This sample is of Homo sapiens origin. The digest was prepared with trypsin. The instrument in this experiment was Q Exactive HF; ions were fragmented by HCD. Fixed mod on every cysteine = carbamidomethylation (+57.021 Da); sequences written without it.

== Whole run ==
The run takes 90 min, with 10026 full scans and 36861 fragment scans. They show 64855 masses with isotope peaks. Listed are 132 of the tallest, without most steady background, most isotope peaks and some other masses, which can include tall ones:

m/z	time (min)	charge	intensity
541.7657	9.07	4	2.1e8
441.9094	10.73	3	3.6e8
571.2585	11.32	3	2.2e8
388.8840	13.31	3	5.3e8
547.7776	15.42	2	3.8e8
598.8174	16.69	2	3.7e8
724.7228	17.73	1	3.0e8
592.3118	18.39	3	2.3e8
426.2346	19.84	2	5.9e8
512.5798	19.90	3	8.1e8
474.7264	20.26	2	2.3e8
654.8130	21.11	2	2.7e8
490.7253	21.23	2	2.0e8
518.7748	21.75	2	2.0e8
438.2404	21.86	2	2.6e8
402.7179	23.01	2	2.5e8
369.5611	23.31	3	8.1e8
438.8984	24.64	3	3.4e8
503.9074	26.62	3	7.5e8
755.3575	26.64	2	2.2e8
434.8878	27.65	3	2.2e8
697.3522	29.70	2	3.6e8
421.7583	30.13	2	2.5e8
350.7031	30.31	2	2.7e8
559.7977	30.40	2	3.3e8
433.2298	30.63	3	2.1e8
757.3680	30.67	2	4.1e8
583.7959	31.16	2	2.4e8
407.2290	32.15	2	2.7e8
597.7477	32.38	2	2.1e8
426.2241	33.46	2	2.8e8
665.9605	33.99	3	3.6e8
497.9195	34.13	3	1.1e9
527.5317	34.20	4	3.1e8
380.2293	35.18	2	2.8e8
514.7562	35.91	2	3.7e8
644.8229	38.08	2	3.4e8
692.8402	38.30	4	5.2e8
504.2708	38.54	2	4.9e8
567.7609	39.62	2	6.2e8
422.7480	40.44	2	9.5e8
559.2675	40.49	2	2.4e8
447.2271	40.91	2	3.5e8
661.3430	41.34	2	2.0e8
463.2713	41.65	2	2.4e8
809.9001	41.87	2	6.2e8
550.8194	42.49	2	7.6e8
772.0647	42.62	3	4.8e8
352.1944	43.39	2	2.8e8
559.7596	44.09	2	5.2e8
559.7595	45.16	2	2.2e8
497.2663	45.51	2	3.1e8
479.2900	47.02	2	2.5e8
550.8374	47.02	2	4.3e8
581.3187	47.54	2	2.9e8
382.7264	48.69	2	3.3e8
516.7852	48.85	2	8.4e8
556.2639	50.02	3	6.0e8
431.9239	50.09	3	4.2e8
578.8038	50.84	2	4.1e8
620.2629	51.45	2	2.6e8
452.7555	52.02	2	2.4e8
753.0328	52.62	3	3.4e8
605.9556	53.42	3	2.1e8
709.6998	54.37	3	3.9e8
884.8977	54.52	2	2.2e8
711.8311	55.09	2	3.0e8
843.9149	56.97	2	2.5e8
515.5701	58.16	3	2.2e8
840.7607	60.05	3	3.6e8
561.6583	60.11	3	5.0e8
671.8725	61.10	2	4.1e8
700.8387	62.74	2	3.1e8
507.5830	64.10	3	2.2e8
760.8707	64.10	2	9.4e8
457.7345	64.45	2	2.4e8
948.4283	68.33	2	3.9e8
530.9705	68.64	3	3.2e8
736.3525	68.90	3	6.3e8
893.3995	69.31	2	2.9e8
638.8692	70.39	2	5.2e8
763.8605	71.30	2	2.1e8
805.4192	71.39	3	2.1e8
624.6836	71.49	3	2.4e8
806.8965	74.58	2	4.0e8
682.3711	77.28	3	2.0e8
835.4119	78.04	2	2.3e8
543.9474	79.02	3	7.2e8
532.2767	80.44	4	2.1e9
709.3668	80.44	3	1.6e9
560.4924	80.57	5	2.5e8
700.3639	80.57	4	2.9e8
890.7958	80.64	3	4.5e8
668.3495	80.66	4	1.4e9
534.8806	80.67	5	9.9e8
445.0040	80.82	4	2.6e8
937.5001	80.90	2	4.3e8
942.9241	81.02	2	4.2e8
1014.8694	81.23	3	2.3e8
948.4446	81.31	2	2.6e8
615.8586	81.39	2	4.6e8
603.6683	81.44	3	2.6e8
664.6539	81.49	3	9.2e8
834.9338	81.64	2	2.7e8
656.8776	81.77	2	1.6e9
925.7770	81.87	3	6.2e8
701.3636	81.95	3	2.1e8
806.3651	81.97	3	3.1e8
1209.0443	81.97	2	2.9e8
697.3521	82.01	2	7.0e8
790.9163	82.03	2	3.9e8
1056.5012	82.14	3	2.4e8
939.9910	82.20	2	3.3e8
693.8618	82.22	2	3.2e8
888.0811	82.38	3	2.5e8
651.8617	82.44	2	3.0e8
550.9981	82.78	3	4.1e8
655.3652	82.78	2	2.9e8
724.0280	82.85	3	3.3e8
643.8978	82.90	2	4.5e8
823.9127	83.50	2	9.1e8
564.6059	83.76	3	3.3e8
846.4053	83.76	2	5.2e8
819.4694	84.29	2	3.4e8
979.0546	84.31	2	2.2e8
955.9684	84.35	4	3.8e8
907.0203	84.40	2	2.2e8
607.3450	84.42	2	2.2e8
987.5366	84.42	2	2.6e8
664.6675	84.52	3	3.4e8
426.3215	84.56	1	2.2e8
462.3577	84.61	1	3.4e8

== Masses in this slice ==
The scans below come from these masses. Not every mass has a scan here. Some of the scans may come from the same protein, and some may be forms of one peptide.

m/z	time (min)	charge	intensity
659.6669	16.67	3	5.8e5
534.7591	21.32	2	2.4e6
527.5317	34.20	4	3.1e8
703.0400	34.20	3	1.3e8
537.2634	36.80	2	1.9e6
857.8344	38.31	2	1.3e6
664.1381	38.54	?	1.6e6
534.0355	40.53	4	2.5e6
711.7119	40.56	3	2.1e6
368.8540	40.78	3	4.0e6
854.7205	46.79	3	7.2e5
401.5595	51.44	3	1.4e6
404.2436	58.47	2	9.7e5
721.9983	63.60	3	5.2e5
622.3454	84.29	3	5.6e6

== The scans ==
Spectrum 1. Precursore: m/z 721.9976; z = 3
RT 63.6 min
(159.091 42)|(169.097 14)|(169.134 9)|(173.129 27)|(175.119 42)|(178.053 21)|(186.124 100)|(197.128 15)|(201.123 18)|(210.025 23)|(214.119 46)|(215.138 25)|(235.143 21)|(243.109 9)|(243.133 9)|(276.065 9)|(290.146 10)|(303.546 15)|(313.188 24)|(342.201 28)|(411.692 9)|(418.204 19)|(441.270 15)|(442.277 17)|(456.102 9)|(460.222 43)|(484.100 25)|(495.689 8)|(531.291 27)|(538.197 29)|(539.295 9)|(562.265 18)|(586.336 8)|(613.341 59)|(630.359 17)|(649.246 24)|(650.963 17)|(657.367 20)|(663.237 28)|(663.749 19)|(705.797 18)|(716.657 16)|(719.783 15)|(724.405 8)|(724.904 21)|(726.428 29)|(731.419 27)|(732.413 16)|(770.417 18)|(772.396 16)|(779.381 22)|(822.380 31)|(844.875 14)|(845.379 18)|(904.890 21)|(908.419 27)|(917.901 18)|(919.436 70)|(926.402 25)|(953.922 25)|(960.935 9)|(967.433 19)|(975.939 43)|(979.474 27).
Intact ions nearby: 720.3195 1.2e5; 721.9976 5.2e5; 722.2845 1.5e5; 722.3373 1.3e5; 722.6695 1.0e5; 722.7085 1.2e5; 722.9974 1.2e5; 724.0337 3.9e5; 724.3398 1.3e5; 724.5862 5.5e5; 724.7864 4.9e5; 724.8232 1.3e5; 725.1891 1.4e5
Sequence: NVVYTCNEGYSLIGNPVAR with a calcium ion in place of two protons (+37.947 Da) (unlocalised)
Posterior probability: 40%
Other possibilities: another sequence or form - 60%
Peak labels:
175.119  y1
186.124  a2
214.119  b2
313.188  b3
442.277  y4
539.295  y5-NH3
613.341  y6
650.963  y17(3+)
726.428  y7
844.875  y15(2+)
845.379  y15(2+) iso1
926.402  y16(2+)
967.433  y17-NH3(2+)
975.939  y17(2+)

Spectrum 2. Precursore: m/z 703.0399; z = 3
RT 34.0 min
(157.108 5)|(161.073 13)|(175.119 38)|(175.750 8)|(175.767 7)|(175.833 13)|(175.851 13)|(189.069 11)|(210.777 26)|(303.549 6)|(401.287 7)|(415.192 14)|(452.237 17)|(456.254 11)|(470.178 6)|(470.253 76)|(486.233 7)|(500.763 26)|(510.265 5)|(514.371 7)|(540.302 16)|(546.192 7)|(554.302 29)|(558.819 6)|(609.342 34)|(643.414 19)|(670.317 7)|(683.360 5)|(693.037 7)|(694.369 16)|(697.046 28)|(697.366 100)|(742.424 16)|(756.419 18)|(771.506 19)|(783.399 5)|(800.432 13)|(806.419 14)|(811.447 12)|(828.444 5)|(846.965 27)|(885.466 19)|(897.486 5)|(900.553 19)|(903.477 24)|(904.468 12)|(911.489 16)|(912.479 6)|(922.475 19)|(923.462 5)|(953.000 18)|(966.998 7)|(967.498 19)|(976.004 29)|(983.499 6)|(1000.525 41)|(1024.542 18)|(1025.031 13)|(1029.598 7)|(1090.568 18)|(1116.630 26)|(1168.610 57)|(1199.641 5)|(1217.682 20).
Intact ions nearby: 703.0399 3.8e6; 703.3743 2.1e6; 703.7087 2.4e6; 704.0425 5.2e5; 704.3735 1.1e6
Sequence: REEAPSLRPAPPPISGGGYR
Posterior probability: 99%
Peak labels:
157.108  y1-H2O
175.119  y1
415.192  b3
452.237  y9(2+)
470.253  b8(2+)
486.233  b4
500.763  y10(2+)
510.265  b9-NH3(2+)
554.302  b10(2+)
670.317  b6
697.046  p-H2O(3+)
697.366  p-NH3(3+)
756.419  b14(2+)
783.399  b7
806.419  y8
811.447  y16(2+)
828.444  b16(2+)
846.965  y17(2+)
885.466  b18(2+)
903.477  y9
911.489  y18(2+)
922.475  b8-NH3
966.998  b19(2+)
967.498  y19-NH3(2+)
976.004  y19(2+)
983.499  y10-NH3
1000.525  y10
1090.568  b10-NH3
1168.610  y12

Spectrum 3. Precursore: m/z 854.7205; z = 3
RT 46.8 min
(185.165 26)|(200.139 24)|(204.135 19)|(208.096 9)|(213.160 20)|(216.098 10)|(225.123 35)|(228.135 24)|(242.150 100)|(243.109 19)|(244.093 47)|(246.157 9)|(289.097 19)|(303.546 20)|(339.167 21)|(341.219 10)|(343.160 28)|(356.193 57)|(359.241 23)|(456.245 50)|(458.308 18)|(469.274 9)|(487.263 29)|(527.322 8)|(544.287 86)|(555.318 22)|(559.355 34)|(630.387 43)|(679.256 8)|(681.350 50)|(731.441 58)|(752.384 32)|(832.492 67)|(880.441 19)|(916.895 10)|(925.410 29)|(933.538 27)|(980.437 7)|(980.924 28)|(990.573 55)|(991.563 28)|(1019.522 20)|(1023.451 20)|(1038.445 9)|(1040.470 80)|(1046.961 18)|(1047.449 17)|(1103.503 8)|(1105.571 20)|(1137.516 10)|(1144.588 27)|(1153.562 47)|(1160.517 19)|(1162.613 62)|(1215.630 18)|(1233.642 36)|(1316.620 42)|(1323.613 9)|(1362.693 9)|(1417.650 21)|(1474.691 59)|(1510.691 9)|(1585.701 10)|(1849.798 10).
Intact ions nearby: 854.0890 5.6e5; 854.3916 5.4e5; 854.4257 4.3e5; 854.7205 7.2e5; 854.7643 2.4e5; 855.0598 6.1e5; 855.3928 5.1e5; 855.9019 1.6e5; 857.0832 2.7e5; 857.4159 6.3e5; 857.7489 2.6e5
Sequence: IQNLDQ[+0.9840]SCQGTYICQAHGPWGK
Posterior probability: 50%
Other possibilities: IQNLDQSCQGTYICQAHGPWGK as its M+1 isotope - 45%
Deamidation and a 13C precursor both add about 1 Da.
Peak labels under the best match:
200.139  int. NL-CO
204.135  y2
225.123  b2-NH3
228.135  int. NL
242.150  b2
243.109  int. QN
289.097  int. CQ
339.167  b3-NH3
343.160  int. NLD
356.193  b3
469.274  b4
487.263  y4
544.287  y5
681.350  y6
752.384  y7
880.441  y8
916.895  y16-NH3(2+)
925.410  y16(2+)
980.924  y17-H2O(2+)
1023.451  y9-NH3
1038.445  b18(2+)
1040.470  y9
1047.449  y18(2+)
1153.562  y10
1316.620  y11
1417.650  y12
1474.691  y13
1585.701  y14-NH3
1849.798  y16

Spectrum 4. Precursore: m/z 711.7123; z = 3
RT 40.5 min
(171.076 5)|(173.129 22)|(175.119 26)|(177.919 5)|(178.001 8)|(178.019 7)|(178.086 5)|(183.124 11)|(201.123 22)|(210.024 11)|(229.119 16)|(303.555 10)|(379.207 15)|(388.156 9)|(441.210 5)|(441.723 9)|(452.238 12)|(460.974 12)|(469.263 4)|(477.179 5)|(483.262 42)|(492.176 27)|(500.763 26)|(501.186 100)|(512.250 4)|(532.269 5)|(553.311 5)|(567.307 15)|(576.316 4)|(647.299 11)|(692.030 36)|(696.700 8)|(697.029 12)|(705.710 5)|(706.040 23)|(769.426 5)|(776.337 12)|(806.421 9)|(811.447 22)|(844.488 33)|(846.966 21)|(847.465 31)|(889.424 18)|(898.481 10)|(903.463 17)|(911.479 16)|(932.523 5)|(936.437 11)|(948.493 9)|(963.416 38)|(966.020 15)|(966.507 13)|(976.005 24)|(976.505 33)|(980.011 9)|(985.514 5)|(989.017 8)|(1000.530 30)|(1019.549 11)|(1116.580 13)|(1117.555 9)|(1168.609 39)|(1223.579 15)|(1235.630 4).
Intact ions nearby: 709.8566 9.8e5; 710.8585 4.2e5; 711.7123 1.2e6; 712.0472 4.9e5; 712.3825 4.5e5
Relative to scan 2, this peptide measures about 26.02 Da heavier. Recurring here: scan 2's y9(2+), y10, y10(2+), y12, y16(2+), y17(2+), y18(2+) and y19(2+). Moved by the same mass, divided by the ion's charge: that scan's b3 to 441.210, b4 to 512.250, b8(2+) to 483.262, b10(2+) to 567.307, b14(2+) to 769.426.
Sequence: [+26.0157]-REEAPSLRPAPPPISGGGYR
Posterior probability: 85%
Other possibilities: another sequence or form - 15%
Peak labels:
175.119  y1
183.124  b1
441.210  b3
452.238  y9(2+)
483.262  b8(2+)
500.763  y10(2+)
512.250  b4
567.307  b10(2+)
705.710  p-H2O(3+)
706.040  p-NH3(3+)
769.426  b14(2+)
806.421  y8
811.447  y16(2+)
846.966  y17(2+)
847.465  y17(2+) iso1
898.481  b18(2+)
903.463  y9
911.479  y18(2+)
948.493  b8-NH3
976.005  y19(2+)
976.505  y19(2+) iso1
980.011  b19(2+)
1000.530  y10
1116.580  b10-NH3
1168.609  y12

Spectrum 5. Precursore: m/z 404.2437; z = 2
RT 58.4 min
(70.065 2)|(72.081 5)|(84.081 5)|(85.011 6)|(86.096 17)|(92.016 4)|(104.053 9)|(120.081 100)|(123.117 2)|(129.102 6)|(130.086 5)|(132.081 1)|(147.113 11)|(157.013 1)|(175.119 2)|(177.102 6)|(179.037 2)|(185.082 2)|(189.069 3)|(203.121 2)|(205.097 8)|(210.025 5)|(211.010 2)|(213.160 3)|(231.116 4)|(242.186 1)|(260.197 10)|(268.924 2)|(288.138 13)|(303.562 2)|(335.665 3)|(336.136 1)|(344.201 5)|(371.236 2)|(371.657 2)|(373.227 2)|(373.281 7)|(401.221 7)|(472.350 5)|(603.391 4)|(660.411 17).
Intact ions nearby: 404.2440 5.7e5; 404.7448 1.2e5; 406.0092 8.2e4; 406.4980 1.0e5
Sequence: FGMVLLK
Posterior probability: 99%
Peak labels:
72.081  V immonium
84.081  K-NH3 immonium
86.096  L/I immonium
104.053  M immonium
120.081  F immonium
129.102  y1-H2O
130.086  y1-NH3
147.113  y1
177.102  a2
189.069  int. GM
203.121  int. MV-CO
205.097  b2
213.160  int. VL
231.116  int. MV
242.186  y2-H2O
260.197  y2
288.138  int. GMV
336.136  b3
344.201  int. MVL
373.281  y3
401.221  int. GMVL
472.350  y4
603.391  y5
660.411  y6

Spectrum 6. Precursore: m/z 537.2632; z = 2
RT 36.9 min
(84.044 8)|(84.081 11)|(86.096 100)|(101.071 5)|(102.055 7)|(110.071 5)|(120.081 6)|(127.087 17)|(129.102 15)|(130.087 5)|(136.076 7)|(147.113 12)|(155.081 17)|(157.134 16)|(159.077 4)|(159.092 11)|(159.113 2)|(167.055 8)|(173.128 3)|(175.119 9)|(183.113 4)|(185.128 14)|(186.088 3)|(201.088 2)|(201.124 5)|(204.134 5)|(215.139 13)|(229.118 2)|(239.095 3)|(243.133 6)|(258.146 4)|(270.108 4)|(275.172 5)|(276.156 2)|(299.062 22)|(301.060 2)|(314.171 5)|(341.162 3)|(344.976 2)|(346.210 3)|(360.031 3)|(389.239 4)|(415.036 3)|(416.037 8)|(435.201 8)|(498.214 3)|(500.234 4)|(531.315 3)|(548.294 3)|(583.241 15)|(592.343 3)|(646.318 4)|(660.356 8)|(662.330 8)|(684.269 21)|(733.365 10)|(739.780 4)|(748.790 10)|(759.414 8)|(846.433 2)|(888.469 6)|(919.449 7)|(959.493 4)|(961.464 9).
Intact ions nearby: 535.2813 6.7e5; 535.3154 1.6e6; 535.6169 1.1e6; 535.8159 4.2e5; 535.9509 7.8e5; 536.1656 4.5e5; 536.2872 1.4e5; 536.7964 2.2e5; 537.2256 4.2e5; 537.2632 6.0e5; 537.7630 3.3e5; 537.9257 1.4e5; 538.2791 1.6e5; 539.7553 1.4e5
Sequence: GPWANICAGK
Posterior probability: 99%
Peak labels:
84.081  K-NH3 immonium
86.096  L/I immonium
127.087  a2
129.102  y1-H2O
130.087  y1-NH3
147.113  y1
155.081  b2
159.092  W immonium
186.088  int. AN
204.134  y2
258.146  y3-NH3
275.172  y3
341.162  b3
435.201  y4
500.234  y9-NH3(2+)
548.294  y5
662.330  y6
733.365  y7
919.449  y8

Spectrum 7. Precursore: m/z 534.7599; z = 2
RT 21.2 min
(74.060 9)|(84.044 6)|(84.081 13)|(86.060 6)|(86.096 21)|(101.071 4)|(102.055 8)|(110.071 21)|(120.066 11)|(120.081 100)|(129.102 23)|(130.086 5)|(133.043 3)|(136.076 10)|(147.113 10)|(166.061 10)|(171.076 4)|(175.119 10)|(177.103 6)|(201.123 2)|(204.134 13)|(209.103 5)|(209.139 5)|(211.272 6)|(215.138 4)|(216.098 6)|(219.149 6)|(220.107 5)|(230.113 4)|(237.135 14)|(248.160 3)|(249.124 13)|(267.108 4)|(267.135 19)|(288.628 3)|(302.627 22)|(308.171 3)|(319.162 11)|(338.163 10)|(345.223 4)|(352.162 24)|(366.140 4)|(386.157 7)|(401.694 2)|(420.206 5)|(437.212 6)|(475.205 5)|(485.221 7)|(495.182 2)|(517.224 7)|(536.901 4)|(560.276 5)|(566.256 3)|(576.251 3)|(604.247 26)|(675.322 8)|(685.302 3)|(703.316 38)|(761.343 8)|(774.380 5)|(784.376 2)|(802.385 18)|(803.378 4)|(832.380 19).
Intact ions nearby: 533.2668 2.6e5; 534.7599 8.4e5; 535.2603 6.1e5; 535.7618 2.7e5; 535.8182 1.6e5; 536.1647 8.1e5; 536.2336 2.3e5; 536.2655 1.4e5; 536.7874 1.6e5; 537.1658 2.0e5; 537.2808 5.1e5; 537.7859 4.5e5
Sequence: VHAGEDDLGR
Posterior probability: 65%
Other possibilities: another sequence or form - 35%
Peak labels:
84.044  E-H2O immonium
86.096  L/I immonium
102.055  E immonium
110.071  H immonium
175.119  y1
209.139  a2
237.135  b2
308.171  b3
345.223  y3
485.221  y9(2+)
761.343  y7
832.380  y8

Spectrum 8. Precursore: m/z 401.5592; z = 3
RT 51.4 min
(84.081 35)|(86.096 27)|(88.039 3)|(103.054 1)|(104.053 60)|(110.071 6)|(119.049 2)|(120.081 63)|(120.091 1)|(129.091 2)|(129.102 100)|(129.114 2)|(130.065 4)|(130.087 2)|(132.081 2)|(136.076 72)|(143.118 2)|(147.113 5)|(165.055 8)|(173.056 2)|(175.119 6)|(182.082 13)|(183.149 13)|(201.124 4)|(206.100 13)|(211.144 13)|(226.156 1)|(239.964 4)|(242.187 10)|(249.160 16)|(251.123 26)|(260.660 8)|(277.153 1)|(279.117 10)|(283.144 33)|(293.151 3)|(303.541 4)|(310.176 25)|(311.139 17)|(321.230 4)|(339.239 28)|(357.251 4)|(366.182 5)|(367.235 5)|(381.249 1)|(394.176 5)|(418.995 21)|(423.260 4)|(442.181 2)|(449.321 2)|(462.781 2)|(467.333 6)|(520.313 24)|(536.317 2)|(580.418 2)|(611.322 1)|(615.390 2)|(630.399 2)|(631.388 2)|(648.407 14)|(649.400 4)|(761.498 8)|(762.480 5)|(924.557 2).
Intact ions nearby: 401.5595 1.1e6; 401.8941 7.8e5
Sequence: MFYIKPIKY
Posterior probability: 99%
Peak labels:
84.081  K-NH3 immonium
86.096  L/I immonium
104.053  M immonium
120.081  F immonium
136.076  Y immonium
182.082  y1
183.149  int. PI-CO
211.144  int. PI
226.156  int. KP
242.187  int. IK
249.160  int. YI-CO
251.123  a2
260.660  y4(2+)
277.153  int. YI
279.117  b2
283.144  int. FY-CO
293.151  y2-NH3
310.176  y2
311.139  int. FY
339.239  int. IKP
381.249  y6(2+)
423.260  y3
442.181  b3
462.781  y7(2+)
467.333  int. KPIK
520.313  y4
536.317  y8(2+)
631.388  y5-NH3
648.407  y5
761.498  y6
924.557  y7

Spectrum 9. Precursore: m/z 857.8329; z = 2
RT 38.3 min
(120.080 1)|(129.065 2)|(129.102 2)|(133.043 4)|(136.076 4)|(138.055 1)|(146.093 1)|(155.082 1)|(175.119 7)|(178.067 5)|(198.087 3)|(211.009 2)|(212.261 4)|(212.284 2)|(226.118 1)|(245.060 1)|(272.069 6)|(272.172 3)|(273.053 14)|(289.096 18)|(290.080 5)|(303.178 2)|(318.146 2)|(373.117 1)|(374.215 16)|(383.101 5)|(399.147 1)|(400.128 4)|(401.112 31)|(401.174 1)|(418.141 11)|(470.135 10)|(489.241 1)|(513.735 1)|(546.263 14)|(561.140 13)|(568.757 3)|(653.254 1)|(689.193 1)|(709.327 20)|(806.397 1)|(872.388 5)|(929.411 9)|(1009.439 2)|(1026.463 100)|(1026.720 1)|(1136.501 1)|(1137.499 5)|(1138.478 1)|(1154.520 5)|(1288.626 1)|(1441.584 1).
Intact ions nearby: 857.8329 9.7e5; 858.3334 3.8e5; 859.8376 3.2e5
Sequence: CEQ[-17.0265]CQPGYYGDAQR
Posterior probability: 75%
Other possibilities: another sequence or form - 25%
Peak labels:
133.043  a1
136.076  Y immonium
155.082  int. PG
175.119  y1
226.118  int. QP
272.069  b2-H2O
289.096  int. CQ
290.080  b2
303.178  y2
318.146  int. PGY
373.117  a3
374.215  y3
383.101  b3-H2O
400.128  int. Q[-17.0265]CQ
401.112  b3
489.241  y4
513.735  y9(2+)
546.263  y5
561.140  b4
568.757  y10-H2O(2+)
653.254  int. PGYYGD
709.327  y6
872.388  y7
929.411  y8
1009.439  y9-NH3
1026.463  y9
1136.501  y10-H2O
1137.499  y10-NH3
1154.520  y10

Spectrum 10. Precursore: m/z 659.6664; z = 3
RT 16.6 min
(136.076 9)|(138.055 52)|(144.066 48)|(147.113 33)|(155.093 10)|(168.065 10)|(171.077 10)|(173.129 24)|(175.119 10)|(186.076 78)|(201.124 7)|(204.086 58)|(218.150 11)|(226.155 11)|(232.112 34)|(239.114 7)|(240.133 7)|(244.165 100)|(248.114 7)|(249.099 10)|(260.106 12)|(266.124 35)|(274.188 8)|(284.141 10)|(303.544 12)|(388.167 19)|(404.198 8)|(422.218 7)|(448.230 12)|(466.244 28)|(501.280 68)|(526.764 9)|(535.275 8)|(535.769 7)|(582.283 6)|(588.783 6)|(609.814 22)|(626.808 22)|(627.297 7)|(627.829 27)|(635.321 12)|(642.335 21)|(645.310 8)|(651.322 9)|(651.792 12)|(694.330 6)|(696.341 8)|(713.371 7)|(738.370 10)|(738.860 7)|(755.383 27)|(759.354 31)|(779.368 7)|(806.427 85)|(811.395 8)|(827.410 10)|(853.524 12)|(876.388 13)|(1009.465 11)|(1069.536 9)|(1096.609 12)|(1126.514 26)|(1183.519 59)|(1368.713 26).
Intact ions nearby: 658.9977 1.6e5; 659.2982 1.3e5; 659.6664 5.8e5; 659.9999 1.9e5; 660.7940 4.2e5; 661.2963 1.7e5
Sequence: CVQKENPLT[+365.1322]QAVPK
Posterior probability: 90%
Peak labels:
138.055  ox HexNAc fragment
144.066  ox HexNAc fragment
147.113  y1
168.065  ox HexNAc-2H2O
186.076  ox HexNAc-H2O
204.086  ox HexNAc
226.155  y2-H2O
232.112  a2
244.165  y2
260.106  b2
388.167  b3
526.764  b9-H2O(2+)
535.769  b9(2+)
626.808  b11-NH3(2+)
627.297  b5-H2O
635.321  b11(2+)
645.310  b5
759.354  b6
806.427  Y0(2+)
853.524  y8
1096.609  y10
1368.713  b12

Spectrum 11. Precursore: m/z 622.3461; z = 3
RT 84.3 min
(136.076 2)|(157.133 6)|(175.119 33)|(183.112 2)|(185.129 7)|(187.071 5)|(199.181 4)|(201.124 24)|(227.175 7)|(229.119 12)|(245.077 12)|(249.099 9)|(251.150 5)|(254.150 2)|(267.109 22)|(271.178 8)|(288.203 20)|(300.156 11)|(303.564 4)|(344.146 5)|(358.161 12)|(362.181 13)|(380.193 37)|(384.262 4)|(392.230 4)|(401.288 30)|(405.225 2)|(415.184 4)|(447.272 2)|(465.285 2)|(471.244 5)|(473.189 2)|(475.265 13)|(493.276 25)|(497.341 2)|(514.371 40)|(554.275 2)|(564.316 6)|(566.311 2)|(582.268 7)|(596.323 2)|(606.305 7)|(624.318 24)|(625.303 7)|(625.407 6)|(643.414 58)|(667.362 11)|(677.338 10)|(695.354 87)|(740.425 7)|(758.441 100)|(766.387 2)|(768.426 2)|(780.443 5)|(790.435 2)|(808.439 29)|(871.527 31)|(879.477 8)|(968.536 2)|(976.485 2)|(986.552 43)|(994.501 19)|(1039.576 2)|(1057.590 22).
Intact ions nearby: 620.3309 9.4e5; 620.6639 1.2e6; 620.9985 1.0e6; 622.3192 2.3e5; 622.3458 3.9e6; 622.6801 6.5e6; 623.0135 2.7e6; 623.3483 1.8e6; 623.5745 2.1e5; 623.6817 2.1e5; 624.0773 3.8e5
Sequence: EHLLMALADLDELLIR
Posterior probability: 99%
Peak labels:
157.133  int. AL-CO
175.119  y1
185.129  int. AL
187.071  int. AD
199.181  int. LL-CO
201.124  int. DL-CO
227.175  int. LL
229.119  int. DL
245.077  int. DE
249.099  b2-H2O
251.150  int. HL
267.109  b2
271.178  y2-NH3
288.203  y2
300.156  int. LAD
344.146  int. DLD
358.161  int. LDE
362.181  b3-H2O
380.193  b3
384.262  y3-NH3
401.288  y3
415.184  int. ADLD
465.285  a4
471.244  int. LDEL
473.189  int. DLDE
475.265  b4-H2O
493.276  b4
497.341  y4-NH3
514.371  y4
596.323  a5
606.305  b5-H2O
624.318  b5
625.407  y5-H2O
643.414  y5
667.362  a6
677.338  b6-H2O
695.354  b6
740.425  y6-H2O
758.441  y6
780.443  a7
790.435  b7-H2O
808.439  b7
871.527  y7
879.477  b8
968.536  y8-H2O
976.485  b9-H2O
986.552  y8
994.501  b9
1039.576  y9-H2O
1057.590  y9

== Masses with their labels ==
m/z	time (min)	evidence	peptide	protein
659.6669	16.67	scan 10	CVQKENPLT[+365.1322]QAVPK	C7
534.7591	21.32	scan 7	VHAGEDDLGR (uncertain)	SOD3, if the peptide is right
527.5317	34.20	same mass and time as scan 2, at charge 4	REEAPSLRPAPPPISGGGYR	FGB
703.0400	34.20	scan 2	REEAPSLRPAPPPISGGGYR	FGB
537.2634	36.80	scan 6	GPWANICAGK	LECT2
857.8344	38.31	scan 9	CEQ[-17.0265]CQPGYYGDAQR (uncertain)	HSPG2, if the peptide is right
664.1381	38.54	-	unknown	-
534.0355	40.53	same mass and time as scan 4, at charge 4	[+26.0157]-REEAPSLRPAPPPISGGGYR	FGB
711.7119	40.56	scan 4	[+26.0157]-REEAPSLRPAPPPISGGGYR	FGB
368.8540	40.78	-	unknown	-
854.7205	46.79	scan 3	IQNLDQ[+0.9840]SCQGTYICQAHGPWGK (uncertain)	HSPG2
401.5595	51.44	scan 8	MFYIKPIKY	LECT2
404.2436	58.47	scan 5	FGMVLLK	CCDC80
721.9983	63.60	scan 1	NVVYTCNEGYSLIGNPVAR with a calcium ion in place of two protons (+37.947 Da); the site is not settled (only a guess)	C7, if the peptide is right
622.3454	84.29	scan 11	EHLLMALADLDELLIR	HSPG2

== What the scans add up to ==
- Scans 3 and 11: 2 peptides of Basement membrane-specific heparan sulfate proteoglycan core protein (HSPG2, P98160). These scans cover residues 1479-1494 and 3453-3474 of its 4391 residues. Scan 9 may belong here too.
- Scans 6 and 8: 2 peptides of Leukocyte cell-derived chemotaxin-2 (LECT2, O14960). These scans cover residues 19-28 and 102-110 of its 151 residues.